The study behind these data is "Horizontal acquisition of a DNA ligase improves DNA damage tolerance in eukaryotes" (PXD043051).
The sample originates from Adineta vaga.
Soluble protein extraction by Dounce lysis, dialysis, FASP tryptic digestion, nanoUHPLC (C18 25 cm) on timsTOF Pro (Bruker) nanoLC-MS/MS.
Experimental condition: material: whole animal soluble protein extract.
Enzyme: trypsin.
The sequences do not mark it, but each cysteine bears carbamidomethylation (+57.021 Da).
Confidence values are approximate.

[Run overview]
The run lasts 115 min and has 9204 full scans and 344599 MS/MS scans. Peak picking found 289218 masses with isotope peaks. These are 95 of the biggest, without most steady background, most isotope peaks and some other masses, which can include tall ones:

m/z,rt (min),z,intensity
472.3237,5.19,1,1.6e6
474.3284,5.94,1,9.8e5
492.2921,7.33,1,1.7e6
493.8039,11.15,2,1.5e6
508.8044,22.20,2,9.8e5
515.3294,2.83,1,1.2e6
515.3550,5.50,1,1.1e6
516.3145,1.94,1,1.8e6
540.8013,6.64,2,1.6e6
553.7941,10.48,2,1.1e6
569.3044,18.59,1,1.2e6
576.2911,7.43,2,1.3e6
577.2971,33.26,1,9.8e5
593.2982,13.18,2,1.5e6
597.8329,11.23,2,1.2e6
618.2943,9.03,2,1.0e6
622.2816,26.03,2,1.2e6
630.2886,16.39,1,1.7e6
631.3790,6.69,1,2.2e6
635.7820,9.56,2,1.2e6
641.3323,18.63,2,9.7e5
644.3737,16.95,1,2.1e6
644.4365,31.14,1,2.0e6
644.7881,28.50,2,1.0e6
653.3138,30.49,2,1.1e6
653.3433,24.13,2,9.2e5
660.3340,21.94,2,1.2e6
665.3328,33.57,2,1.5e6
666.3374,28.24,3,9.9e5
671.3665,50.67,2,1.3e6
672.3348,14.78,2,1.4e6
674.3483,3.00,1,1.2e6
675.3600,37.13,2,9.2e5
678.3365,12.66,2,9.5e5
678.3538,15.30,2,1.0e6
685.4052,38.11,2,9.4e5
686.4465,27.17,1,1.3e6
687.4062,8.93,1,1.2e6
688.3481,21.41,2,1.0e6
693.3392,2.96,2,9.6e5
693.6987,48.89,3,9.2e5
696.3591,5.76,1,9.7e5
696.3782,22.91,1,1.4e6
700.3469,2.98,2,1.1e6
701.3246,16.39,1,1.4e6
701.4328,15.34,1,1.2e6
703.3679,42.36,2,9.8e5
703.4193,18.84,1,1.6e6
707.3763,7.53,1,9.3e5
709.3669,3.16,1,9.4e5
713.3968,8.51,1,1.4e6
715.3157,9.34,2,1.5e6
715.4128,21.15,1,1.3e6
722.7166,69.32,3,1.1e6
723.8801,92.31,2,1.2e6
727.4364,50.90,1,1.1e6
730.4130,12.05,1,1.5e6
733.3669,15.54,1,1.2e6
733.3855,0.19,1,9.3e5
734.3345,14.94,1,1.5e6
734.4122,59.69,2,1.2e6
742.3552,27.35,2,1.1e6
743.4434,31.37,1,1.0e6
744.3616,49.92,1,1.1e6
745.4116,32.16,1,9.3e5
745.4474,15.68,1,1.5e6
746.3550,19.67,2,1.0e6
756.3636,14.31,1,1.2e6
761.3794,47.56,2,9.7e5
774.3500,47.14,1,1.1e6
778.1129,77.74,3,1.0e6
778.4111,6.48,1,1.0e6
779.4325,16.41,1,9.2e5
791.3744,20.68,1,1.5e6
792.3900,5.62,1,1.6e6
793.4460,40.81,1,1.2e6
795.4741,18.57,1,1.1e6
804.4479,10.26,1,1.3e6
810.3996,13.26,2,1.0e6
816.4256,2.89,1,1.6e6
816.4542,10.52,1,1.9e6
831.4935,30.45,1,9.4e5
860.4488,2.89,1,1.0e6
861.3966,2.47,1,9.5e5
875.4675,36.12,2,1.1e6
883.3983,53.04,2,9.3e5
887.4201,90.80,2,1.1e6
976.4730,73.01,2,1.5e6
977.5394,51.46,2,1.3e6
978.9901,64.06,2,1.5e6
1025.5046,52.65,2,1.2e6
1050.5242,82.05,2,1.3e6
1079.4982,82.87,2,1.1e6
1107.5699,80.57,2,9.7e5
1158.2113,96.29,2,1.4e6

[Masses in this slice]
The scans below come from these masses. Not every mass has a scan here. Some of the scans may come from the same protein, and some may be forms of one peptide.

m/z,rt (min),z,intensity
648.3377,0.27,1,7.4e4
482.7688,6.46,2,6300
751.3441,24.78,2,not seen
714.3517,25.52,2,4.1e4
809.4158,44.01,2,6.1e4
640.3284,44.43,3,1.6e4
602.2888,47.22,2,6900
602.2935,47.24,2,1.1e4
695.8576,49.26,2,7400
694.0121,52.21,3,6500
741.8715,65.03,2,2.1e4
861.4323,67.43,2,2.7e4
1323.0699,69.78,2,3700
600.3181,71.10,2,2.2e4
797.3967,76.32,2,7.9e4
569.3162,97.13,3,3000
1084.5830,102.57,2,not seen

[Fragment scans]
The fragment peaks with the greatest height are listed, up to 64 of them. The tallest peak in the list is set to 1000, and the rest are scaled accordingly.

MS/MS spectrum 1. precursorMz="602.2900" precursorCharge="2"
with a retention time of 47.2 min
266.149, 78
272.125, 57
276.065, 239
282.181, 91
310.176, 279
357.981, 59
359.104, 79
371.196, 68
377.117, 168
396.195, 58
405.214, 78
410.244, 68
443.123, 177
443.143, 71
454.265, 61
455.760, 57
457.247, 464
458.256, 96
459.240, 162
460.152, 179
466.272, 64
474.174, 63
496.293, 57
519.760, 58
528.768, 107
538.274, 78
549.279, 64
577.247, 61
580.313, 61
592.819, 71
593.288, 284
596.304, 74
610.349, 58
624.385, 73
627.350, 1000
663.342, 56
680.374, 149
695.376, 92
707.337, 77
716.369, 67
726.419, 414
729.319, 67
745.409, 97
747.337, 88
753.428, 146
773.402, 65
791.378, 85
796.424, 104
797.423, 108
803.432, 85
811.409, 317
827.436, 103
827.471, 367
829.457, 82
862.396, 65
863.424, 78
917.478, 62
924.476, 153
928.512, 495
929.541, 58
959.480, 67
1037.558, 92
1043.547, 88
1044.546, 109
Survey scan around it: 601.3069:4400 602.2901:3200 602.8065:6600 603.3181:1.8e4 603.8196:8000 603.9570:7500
Proposed peptide: CDTTVGLFYK
Confidence in the match: 99%
Ions assigned: {"276.065": "b2", "310.176": "y2", "359.104": "b3-H2O", "377.117": "b3", "455.760": "y8-H2O++", "457.247": "y3", "460.152": "b4-H2O", "593.288": "parent-H2O++", "627.350": "y5", "726.419": "y6", "729.319": "b7-H2O", "747.337": "b7", "827.471": "y7", "928.512": "y8", "1043.547": "y9", "1044.546": "y9 isotope"}

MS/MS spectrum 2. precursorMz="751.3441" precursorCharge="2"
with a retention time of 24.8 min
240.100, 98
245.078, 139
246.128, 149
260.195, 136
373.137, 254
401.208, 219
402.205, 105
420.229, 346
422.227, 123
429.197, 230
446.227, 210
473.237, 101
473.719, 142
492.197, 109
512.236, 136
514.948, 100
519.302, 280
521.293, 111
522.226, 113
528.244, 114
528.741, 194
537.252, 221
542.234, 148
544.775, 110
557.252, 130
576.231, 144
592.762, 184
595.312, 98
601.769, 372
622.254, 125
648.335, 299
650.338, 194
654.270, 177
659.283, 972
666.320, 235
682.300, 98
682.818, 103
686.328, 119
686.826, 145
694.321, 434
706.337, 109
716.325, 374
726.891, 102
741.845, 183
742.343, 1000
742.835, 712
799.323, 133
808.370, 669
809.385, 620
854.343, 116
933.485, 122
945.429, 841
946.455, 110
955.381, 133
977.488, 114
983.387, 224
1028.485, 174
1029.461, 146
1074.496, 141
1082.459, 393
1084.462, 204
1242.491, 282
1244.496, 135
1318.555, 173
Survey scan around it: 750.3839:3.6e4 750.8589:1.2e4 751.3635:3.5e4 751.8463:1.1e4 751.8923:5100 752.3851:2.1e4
Proposed peptide: unknown

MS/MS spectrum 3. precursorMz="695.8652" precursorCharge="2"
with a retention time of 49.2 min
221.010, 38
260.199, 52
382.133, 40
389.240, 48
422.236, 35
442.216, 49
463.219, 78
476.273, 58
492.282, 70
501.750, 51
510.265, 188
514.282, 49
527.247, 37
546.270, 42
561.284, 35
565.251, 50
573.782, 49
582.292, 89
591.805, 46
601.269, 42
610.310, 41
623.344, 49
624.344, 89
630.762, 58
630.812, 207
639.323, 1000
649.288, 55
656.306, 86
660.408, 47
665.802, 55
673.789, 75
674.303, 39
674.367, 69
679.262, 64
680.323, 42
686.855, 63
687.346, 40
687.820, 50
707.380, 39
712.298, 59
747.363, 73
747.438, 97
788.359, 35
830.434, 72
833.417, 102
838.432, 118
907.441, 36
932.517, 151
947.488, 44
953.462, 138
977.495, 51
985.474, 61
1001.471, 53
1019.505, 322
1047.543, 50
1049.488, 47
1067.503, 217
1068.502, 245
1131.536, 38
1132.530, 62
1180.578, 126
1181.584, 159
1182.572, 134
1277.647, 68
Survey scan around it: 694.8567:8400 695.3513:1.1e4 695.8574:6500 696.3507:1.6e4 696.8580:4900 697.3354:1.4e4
Proposed peptide: IPLNDSQFSEIK
Confidence in the match: 99%
Ions assigned: {"260.199": "y2", "389.240": "y3", "476.273": "y4", "527.247": "int(PLNDS)", "582.292": "y10-NH3++", "623.344": "y5", "630.812": "y11-NH3++", "639.323": "y11++", "686.855": "parent-H2O++", "687.346": "parent-NH3++", "838.432": "y7", "953.462": "y8", "985.474": "b9-NH3", "1049.488": "y9-H2O", "1067.503": "y9", "1068.502": "y9 isotope", "1131.536": "b10", "1180.578": "y10", "1181.584": "y10 isotope", "1277.647": "y11"}

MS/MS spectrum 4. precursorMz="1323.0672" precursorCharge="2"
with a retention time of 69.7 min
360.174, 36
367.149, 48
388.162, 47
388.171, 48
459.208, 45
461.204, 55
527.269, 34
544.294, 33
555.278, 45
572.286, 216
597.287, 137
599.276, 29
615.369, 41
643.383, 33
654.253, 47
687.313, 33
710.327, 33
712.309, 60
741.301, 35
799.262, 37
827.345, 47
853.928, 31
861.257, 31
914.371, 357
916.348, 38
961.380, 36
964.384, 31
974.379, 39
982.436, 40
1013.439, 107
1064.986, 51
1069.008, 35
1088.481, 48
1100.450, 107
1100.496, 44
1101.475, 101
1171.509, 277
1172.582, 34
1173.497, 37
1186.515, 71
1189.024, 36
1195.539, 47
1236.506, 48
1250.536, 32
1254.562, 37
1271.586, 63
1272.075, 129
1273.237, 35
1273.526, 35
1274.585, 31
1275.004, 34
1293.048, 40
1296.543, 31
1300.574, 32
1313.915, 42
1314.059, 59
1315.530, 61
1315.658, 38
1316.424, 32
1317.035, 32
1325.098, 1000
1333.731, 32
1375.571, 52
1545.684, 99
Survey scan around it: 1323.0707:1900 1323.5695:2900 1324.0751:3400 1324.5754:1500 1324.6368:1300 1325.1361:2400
Proposed peptide: CINAIDCNDEGLVASVSDDCYVR
Confidence in the match: 99%
Ions assigned: {"360.174": "a3", "388.162": "b3", "459.208": "b4", "544.294": "a5", "572.286": "b5", "597.287": "y4", "687.313": "b6", "712.309": "y5", "827.345": "y6", "914.371": "y7", "961.380": "b8", "1013.439": "y8", "1100.450": "y9", "1171.509": "y10", "1186.515": "y21++", "1314.059": "parent-H2O++", "1375.571": "b12", "1545.684": "b14"}

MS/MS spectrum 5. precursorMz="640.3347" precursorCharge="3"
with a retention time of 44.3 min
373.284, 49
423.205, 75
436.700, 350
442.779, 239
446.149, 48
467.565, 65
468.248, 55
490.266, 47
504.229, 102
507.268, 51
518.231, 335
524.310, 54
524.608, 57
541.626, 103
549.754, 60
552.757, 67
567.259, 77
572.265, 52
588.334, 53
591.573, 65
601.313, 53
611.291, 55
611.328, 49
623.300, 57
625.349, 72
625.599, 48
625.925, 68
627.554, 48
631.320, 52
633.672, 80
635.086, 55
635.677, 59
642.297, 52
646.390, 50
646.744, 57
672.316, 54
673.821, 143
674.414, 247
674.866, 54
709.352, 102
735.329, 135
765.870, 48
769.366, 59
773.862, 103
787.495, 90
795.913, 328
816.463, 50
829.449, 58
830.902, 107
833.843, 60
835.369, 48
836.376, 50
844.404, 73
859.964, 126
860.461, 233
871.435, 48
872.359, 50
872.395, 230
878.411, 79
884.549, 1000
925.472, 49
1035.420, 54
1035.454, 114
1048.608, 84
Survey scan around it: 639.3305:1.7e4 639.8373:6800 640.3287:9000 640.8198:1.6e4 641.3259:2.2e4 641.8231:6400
Proposed peptide: AEKENYHYPITAELLK
Confidence in the match: 99%
Ions assigned: {"373.284": "y3", "436.700": "b7++", "442.779": "y8++", "518.231": "b8++", "524.310": "y9++", "572.265": "b5", "623.300": "b10++", "673.821": "b11++", "674.414": "y6", "709.352": "b12++", "735.329": "b6", "773.862": "b13++", "787.495": "y7", "795.913": "y13++", "859.964": "y14++", "860.461": "y14++ isotope", "872.395": "b7", "884.549": "y8", "1035.454": "b8"}

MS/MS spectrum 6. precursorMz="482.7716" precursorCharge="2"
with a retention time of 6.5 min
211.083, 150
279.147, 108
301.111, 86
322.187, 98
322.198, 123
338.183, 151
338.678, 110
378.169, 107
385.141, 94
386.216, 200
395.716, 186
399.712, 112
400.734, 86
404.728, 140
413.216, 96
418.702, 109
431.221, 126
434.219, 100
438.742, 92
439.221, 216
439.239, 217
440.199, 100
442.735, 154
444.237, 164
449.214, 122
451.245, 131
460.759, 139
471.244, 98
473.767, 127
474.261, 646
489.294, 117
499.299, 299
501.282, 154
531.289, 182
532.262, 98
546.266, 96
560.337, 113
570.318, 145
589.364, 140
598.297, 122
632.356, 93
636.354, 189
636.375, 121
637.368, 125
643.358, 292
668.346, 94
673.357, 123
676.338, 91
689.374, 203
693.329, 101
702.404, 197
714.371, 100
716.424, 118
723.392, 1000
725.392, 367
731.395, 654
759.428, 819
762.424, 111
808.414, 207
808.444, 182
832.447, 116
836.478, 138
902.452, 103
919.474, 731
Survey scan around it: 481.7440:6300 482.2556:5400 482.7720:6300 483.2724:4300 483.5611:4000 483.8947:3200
Proposed peptide: QLSHLNPR
Confidence in the match: 90%
Ions assigned: {"338.183": "b6-H2O++", "338.678": "b6-NH3++", "386.216": "y3", "395.716": "b7++", "449.214": "b4-NH3", "473.767": "parent-H2O++", "474.261": "parent-NH3++", "499.299": "y4", "636.354": "y5", "676.338": "b6-NH3", "723.392": "y6", "836.478": "y7"}

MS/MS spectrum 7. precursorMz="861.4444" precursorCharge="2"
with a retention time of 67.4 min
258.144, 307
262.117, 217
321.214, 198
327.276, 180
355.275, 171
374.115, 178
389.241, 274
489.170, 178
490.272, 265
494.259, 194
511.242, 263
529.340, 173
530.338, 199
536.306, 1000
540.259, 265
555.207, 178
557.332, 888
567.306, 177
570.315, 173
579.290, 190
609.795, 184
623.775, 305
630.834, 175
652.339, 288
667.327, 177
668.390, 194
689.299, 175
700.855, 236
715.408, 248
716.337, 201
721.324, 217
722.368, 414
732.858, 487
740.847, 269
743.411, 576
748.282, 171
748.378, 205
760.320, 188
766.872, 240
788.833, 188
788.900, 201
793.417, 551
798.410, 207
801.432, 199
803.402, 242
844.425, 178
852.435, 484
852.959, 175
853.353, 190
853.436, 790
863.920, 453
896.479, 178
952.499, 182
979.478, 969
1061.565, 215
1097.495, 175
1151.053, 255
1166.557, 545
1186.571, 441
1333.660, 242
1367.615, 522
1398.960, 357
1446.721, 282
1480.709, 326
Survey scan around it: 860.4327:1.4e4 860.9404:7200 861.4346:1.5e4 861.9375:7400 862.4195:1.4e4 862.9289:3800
Proposed peptide: not identified

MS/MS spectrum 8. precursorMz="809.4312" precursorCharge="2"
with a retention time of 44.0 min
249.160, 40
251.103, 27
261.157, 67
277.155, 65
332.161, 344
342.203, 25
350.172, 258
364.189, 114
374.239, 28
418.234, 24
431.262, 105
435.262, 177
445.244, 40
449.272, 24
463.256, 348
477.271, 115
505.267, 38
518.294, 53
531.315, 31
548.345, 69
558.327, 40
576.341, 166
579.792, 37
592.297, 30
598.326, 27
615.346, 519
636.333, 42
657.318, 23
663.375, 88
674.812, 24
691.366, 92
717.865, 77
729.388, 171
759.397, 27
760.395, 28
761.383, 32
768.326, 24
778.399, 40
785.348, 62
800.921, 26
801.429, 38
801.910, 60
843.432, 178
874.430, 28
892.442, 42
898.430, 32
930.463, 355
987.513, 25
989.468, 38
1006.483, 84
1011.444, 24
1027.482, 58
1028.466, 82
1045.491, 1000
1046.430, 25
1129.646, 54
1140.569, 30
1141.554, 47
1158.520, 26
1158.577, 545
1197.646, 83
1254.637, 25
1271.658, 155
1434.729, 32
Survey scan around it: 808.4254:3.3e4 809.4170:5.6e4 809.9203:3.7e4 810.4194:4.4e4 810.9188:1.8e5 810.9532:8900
Proposed peptide: YEKPIDINGVDLNK
Confidence in the match: 90%
Ions assigned: {"261.157": "y2", "374.239": "y3", "663.375": "y12++", "759.397": "y7", "800.921": "parent-NH3++", "801.429": "parent-NH3++ isotope", "987.513": "y9", "1197.646": "y11"}

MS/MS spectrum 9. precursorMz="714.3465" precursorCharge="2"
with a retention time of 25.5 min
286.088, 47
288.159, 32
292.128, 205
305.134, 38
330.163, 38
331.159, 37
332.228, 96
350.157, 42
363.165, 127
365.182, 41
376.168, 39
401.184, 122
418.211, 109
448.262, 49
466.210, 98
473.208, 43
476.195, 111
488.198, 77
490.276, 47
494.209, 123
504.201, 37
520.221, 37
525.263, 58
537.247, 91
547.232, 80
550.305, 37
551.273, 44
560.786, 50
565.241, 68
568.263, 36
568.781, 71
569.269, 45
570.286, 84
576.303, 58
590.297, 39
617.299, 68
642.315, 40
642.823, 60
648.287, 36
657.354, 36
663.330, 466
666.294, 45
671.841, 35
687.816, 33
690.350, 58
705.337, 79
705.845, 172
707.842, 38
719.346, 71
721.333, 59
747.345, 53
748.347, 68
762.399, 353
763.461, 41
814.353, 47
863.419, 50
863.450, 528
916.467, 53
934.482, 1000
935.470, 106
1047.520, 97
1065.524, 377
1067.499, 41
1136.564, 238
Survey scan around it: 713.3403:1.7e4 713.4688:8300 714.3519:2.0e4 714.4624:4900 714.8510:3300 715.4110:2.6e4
Proposed peptide: SGFAMATVSEDGKK
Confidence in the match: 99%
Ions assigned: {"292.128": "b3", "332.228": "y3", "363.165": "b4", "466.210": "a5", "476.195": "b5-H2O", "494.209": "b5", "537.247": "a6", "547.232": "b6-H2O", "565.241": "b6", "568.781": "y11++", "576.303": "y5", "642.315": "y12++", "648.287": "b7-H2O", "663.330": "y6", "666.294": "b7", "705.337": "parent-H2O++", "705.845": "parent-NH3++", "747.345": "b8-H2O", "762.399": "y7", "863.450": "y8", "916.467": "y9-H2O", "934.482": "y9", "1047.520": "y10-H2O", "1065.524": "y10", "1136.564": "y11"}

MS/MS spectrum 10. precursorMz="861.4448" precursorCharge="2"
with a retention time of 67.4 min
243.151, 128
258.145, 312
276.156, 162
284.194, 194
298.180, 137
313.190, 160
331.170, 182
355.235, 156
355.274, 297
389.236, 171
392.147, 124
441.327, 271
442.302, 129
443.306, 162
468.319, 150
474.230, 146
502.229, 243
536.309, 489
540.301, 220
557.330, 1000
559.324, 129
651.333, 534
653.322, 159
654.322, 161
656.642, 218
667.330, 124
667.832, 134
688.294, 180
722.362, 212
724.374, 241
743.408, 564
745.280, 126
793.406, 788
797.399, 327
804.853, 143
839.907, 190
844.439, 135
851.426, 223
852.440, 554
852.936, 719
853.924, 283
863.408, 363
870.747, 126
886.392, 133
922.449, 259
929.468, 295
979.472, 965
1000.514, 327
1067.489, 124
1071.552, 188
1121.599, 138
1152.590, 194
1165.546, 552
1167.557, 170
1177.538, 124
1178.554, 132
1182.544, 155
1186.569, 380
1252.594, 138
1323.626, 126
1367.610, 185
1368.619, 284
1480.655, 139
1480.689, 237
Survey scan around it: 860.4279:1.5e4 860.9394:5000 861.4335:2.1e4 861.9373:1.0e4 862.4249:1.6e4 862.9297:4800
Proposed peptide: KVLTDWGEAADFVE[Methyl]K
Confidence in the match: 35%
Ions assigned: {"389.236": "y3", "442.302": "b4", "536.309": "y4", "540.301": "b5-NH3", "557.330": "b5", "651.333": "y5", "667.330": "b12++", "667.832": "b12++ isotope", "722.362": "y6", "743.408": "b6", "793.406": "y7", "797.399": "y14++", "852.440": "parent-H2O++", "852.936": "parent-NH3++", "922.449": "y8", "929.468": "b8", "979.472": "y9", "1000.514": "b9", "1071.552": "b10", "1165.546": "y10", "1186.569": "b11"}

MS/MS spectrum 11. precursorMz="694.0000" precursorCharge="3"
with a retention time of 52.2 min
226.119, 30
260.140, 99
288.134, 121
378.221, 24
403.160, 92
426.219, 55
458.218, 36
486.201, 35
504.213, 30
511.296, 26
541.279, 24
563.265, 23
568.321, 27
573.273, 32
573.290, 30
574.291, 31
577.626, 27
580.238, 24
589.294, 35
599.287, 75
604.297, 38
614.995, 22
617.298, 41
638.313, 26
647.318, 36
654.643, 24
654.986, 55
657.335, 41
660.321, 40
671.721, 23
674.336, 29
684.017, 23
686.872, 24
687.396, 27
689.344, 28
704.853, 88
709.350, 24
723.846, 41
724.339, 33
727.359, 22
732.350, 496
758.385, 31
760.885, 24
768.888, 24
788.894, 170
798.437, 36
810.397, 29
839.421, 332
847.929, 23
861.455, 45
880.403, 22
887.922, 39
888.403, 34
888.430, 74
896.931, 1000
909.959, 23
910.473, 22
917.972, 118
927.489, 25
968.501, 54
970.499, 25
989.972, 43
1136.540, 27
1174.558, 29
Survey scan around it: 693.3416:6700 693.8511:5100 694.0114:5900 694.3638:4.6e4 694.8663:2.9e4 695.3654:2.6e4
Proposed peptide: TWDTIGNRPSFMTFNHR
Confidence in the match: 99%
Ions assigned: {"260.140": "a2", "288.134": "b2", "403.160": "b3", "426.219": "y3", "486.201": "b4-H2O", "504.213": "b4", "573.290": "y4", "589.294": "a5", "599.287": "b5-H2O", "617.298": "b5", "638.313": "b11++", "660.321": "y16+++", "674.336": "y5", "723.846": "y12-NH3++", "732.350": "y12++", "788.894": "y13++", "839.421": "y14++", "887.922": "y15-H2O++", "888.430": "y15-NH3++", "896.931": "y15++", "989.972": "y16++", "1136.540": "y9"}

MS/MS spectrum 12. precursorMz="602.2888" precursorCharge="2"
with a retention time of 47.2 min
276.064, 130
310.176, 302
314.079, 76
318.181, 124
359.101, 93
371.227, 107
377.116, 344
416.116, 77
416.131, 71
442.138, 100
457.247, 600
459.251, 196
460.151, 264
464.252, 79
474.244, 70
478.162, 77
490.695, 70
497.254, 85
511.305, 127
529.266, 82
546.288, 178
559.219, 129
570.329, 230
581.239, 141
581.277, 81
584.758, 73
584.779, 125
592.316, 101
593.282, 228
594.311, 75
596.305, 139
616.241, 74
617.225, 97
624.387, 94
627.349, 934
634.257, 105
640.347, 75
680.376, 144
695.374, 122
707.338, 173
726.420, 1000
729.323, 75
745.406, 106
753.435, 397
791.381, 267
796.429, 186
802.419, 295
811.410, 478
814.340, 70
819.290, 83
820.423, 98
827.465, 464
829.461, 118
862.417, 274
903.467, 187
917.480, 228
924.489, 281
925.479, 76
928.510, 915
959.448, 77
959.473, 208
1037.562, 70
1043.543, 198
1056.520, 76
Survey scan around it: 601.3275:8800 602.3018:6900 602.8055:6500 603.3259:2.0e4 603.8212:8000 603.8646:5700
Same precursor as scan 1 and at about the same time. Shared peaks include scan 1's b3, y2, y3, y5, y6, y7, y8 and y9.
Proposed peptide: CDTTVGLFYK
Confidence in the match: 99%
Ions assigned: {"276.064": "b2", "310.176": "y2", "318.181": "int(GLF)", "359.101": "b3-H2O", "371.227": "int(TVGL)", "377.116": "b3", "457.247": "y3", "460.151": "b4-H2O", "478.162": "b4", "559.219": "b5-H2O", "570.329": "y4", "593.282": "parent-H2O++", "616.241": "b6-H2O", "627.349": "y5", "634.257": "b6", "726.420": "y6", "729.323": "b7-H2O", "827.465": "y7", "928.510": "y8", "1043.543": "y9"}

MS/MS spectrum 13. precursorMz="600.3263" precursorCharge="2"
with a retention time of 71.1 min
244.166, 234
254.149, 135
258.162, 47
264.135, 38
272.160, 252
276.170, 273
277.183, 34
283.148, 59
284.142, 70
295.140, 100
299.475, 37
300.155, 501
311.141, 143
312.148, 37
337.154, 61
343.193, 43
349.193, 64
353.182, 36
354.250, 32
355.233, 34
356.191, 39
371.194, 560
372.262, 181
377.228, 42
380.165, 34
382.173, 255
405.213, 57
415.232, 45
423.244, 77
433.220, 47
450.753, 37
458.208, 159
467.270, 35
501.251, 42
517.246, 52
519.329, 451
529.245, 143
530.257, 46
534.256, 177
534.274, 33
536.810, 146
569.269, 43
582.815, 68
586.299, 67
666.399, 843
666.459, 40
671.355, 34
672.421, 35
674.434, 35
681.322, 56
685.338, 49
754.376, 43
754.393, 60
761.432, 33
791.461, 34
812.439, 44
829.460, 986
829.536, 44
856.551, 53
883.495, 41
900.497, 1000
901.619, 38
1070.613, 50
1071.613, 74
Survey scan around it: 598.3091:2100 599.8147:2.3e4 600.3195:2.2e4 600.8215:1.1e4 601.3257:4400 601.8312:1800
Proposed peptide: [Acetyl]-SGLAYFFKPK
Confidence in the match: 95%
Ions assigned: {"244.166": "y2", "272.160": "a3", "276.170": "int(FK)", "300.155": "b3", "311.141": "int(YF)", "353.182": "b4-H2O", "354.250": "y3-H2O", "355.233": "y3-NH3", "371.194": "b4", "372.262": "y3", "382.173": "int(AYF)", "405.213": "int(GLAY)", "415.232": "y6++", "450.753": "y7++", "458.208": "int(YFF)", "519.329": "y4", "529.245": "int(AYFF)", "534.256": "b5", "586.299": "int(YFFK)", "666.399": "y5", "681.322": "b6", "812.439": "y6-NH3", "829.460": "y6", "900.497": "y7", "1070.613": "y9"}

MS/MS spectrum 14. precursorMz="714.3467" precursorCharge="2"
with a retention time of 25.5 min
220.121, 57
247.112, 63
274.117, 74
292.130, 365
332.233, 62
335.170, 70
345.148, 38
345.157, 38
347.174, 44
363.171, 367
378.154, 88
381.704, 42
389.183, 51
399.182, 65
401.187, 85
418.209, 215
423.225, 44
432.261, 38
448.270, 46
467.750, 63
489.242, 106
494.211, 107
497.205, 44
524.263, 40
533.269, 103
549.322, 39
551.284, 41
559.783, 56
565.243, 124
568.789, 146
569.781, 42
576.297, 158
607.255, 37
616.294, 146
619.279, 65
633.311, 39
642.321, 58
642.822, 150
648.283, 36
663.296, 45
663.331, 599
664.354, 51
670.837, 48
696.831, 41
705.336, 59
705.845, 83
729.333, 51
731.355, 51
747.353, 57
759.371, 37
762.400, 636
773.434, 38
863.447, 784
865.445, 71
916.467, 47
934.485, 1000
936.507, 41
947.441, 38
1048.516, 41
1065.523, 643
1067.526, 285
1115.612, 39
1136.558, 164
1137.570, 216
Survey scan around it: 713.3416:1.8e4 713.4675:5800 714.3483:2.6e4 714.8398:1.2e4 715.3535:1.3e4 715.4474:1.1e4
Same precursor as scan 9 and at about the same time. The peaks in common include scan 9's y6, y7, y8, y9, y10, y11, y11++ and y12++.
Proposed peptide: SGFAMATVSEDGKK
Confidence in the match: 99%
Ions assigned: {"274.117": "b3-H2O", "292.130": "b3", "332.233": "y3", "335.170": "a4", "345.157": "b4-H2O", "363.171": "b4", "381.704": "y7++", "423.225": "y8-H2O++", "467.750": "y9++", "494.211": "b5", "524.263": "y10-H2O++", "533.269": "y10++", "559.783": "y11-H2O++", "565.243": "b6", "568.789": "y11++", "576.297": "y5", "633.311": "y12-H2O++", "642.321": "y12++", "648.283": "b7-H2O", "663.331": "y6", "670.837": "y13++", "705.336": "parent-H2O++", "705.845": "parent-NH3++", "747.353": "b8-H2O", "762.400": "y7", "863.447": "y8", "916.467": "y9-H2O", "934.485": "y9", "1048.516": "y10-NH3", "1065.523": "y10", "1136.558": "y11", "1137.570": "y11 isotope"}

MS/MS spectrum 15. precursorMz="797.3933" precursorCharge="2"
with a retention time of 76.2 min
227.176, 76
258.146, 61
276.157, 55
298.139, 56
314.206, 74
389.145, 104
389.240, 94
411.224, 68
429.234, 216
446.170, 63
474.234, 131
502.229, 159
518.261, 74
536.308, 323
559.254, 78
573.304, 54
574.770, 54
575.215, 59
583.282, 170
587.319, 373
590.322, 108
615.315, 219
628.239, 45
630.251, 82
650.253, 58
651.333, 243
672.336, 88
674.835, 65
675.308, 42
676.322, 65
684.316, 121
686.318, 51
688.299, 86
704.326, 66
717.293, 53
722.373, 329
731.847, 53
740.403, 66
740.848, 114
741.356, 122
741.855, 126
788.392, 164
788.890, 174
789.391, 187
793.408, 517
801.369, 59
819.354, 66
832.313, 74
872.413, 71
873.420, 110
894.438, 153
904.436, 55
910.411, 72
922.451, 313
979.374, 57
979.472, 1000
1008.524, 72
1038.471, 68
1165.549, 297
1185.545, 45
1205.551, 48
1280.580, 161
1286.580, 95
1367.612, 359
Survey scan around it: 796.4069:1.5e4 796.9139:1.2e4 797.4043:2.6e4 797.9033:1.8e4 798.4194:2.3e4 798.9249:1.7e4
Proposed peptide: VLTDWGEAADFVE[Methyl]K
Confidence in the match: 60%
Ions assigned: {"314.206": "b3", "389.240": "y3", "411.224": "b4-H2O", "429.234": "b4", "536.308": "y4", "574.770": "y10-NH3++", "583.282": "y10++", "587.319": "a5", "615.315": "b5", "651.333": "y5", "672.336": "b6", "722.373": "y6", "788.392": "parent-H2O++", "788.890": "parent-NH3++", "789.391": "parent-NH3++ isotope", "793.408": "y7", "801.369": "b7", "872.413": "b8", "904.436": "y8-H2O", "922.451": "y8", "979.472": "y9", "1165.549": "y10", "1205.551": "b11", "1280.580": "y11"}

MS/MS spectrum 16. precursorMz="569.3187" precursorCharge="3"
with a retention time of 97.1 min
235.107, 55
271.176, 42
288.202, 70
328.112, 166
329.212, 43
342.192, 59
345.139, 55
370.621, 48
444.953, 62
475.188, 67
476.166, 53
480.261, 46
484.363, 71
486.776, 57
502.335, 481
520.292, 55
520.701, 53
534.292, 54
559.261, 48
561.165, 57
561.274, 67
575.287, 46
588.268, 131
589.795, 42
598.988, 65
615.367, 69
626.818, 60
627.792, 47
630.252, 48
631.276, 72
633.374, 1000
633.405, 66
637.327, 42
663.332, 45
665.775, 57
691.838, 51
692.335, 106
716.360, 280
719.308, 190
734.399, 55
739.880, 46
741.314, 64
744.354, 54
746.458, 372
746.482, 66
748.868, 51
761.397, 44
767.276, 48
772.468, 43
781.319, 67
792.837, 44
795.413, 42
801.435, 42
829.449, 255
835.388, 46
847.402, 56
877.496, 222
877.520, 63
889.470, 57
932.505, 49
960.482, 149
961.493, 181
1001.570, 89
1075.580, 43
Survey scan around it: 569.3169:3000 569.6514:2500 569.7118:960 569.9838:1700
Proposed peptide: IKPDDFLMIMTLLR
Confidence in the match: 90%
Ions assigned: {"271.176": "y2-NH3", "288.202": "y2", "328.112": "int(PDD)", "502.335": "y4", "588.268": "int(PDDFL)", "615.367": "y5-H2O", "633.374": "y5", "716.360": "b6", "719.308": "int(PDDFLM)", "746.458": "y6", "829.449": "b7", "877.496": "y7", "960.482": "b8", "961.493": "b8 isotope"}

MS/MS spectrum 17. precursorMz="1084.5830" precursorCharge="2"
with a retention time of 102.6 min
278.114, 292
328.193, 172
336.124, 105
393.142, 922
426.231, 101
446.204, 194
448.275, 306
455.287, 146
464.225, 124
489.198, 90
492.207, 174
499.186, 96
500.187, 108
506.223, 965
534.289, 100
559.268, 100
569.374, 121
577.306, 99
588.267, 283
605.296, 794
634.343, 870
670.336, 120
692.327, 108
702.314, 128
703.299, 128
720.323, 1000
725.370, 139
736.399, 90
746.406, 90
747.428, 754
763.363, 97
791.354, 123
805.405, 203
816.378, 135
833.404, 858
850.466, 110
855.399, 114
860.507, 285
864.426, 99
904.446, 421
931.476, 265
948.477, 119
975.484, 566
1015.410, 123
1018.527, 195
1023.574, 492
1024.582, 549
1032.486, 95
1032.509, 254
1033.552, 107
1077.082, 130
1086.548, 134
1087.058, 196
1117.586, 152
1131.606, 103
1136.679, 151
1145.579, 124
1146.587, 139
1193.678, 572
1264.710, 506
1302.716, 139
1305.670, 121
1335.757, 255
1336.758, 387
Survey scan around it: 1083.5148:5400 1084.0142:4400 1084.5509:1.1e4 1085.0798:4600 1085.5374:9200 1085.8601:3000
Proposed peptide: NYDIVDIAAGIYLLGESLTK
Confidence in the match: 99%
Ions assigned: {"278.114": "b2", "393.142": "b3", "448.275": "y4", "489.198": "b4-NH3", "506.223": "b4", "588.267": "b5-NH3", "605.296": "b5", "634.343": "y6", "692.327": "a6", "702.314": "b6-H2O", "703.299": "b6-NH3", "720.323": "b6", "747.428": "y7", "816.378": "b7-NH3", "833.404": "b7", "860.507": "y8", "904.446": "b8", "975.484": "b9", "1023.574": "y9", "1024.582": "y9 isotope", "1032.509": "b10", "1117.586": "a11", "1136.679": "y10", "1145.579": "b11", "1146.587": "b11 isotope", "1193.678": "y11", "1264.710": "y12", "1335.757": "y13", "1336.758": "y13 isotope"}

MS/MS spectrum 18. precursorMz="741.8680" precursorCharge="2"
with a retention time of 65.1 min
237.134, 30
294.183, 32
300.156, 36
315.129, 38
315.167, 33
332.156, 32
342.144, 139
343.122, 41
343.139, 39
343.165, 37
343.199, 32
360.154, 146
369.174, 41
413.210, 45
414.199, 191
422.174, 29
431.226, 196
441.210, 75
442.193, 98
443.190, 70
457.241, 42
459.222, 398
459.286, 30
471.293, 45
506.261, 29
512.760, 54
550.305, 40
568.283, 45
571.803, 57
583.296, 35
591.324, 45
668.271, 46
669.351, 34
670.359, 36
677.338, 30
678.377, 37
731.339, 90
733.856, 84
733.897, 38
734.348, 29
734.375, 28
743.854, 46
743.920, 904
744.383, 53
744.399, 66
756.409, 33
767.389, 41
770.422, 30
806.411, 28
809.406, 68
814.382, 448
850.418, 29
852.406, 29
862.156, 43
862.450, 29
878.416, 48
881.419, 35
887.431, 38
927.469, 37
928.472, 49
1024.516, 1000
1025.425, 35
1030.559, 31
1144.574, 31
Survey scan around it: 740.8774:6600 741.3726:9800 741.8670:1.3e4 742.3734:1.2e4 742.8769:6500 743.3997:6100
Proposed peptide: ASSNVPLPEMYFK
Confidence in the match: 99%
Ions assigned: {"294.183": "y2", "332.156": "a4", "342.144": "b4-H2O", "343.122": "b4-NH3", "360.154": "b4", "431.226": "a5", "441.210": "b5-H2O", "442.193": "b5-NH3", "457.241": "y3", "459.222": "b5", "512.760": "y8++", "568.283": "int(PLPEM)", "668.271": "int(PEMYF)", "669.351": "b7", "814.382": "y6", "878.416": "b9-NH3", "927.469": "y7", "1024.516": "y8"}

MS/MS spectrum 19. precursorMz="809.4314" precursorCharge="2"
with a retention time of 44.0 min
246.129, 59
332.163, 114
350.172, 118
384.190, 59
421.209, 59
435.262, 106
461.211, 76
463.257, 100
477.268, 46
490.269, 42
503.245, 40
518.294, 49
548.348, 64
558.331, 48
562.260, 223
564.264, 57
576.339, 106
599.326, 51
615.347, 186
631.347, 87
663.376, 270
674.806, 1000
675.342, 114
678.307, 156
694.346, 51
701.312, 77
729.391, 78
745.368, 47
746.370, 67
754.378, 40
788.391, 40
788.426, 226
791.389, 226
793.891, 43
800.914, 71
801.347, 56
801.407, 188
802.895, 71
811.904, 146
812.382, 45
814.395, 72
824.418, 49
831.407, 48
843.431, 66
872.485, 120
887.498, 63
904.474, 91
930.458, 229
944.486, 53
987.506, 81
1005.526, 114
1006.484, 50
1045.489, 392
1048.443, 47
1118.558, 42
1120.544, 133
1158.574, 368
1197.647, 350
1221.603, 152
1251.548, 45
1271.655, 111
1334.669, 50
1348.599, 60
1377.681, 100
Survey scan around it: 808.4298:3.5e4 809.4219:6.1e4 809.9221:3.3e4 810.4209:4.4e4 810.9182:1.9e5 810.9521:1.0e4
The same precursor as scan 8 and at about the same time. Shared peaks include that scan's y9, y11 and y12++.
Proposed peptide: YEKPIDINGVDLNK
Confidence in the match: 90%
Ions assigned: {"421.209": "b3", "599.326": "y11++", "631.347": "b5", "663.376": "y12++", "746.370": "b6", "800.914": "parent-NH3++", "872.485": "y8", "987.506": "y9", "1197.647": "y11"}

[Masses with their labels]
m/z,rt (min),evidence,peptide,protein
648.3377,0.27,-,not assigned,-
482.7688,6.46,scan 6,QLSHLNPR,P/Homo B domain-containing protein (A0A813TJP5)
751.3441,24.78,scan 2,not assigned,-
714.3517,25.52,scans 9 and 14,SGFAMATVSEDGKK,WD repeat-containing protein 54 beta-propeller domain-containing protein (A0A815CCT7)
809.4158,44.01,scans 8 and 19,YEKPIDINGVDLNK,Mesencephalic astrocyte-derived neurotrophic factor homolog (A0A814M338)
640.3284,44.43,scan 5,AEKENYHYPITAELLK,P/Homo B domain-containing protein (A0A813TJP5)
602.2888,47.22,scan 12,CDTTVGLFYK,Uncharacterized protein (A0A814HKN4)
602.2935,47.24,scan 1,CDTTVGLFYK,Uncharacterized protein (A0A814HKN4)
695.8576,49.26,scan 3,IPLNDSQFSEIK,P/Homo B domain-containing protein (A0A813TJP5)
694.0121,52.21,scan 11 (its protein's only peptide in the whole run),TWDTIGNRPSFMTFNHR,Copper homeostasis protein cutC homolog (A0A814KMR9) (rests on one peptide)
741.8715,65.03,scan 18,ASSNVPLPEMYFK,Uncharacterized protein (A0A814HKN4)
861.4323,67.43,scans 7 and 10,KVLTDWGEAADFVE[Methyl]K (only a guess),"Mesencephalic astrocyte-derived neurotrophic factor homolog (A0A814M338), if the peptide is right"
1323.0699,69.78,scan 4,CINAIDCNDEGLVASVSDDCYVR,WD repeat-containing protein 54 beta-propeller domain-containing protein (A0A815CCT7)
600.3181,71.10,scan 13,[Acetyl]-SGLAYFFKPK,P/Homo B domain-containing protein (A0A813TJP5)
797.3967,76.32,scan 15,VLTDWGEAADFVE[Methyl]K (uncertain),"Mesencephalic astrocyte-derived neurotrophic factor homolog (A0A814M338), if the peptide is right"
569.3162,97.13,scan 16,IKPDDFLMIMTLLR,Uncharacterized protein (A0A814HKN4)
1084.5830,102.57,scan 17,NYDIVDIAAGIYLLGESLTK,P/Homo B domain-containing protein (A0A813TJP5)

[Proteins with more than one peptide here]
- Scans 1, 12, 16 and 18: 3 peptides of Uncharacterized protein (XAT740_LOCUS13740, A0A814HKN4, Adineta ricciae). These scans cover residues 948-961, 1114-1123 and 1177-1189 of its 1345 residues.
- Scans 3, 5, 6, 13 and 17: 5 peptides of P/Homo B domain-containing protein (EDS130_LOCUS5400, A0A813TJP5, Adineta ricciae). These scans cover residues 669-678, 861-872, 1123-1138, 1205-1224 and 1231-1238 of its 1300 residues.
- Scans 4, 9 and 14: 2 peptides of WD repeat-containing protein 54 beta-propeller domain-containing protein (XAT740_LOCUS28054, A0A815CCT7, Adineta ricciae). These scans cover residues 44-57 and 280-302 of its 356 residues.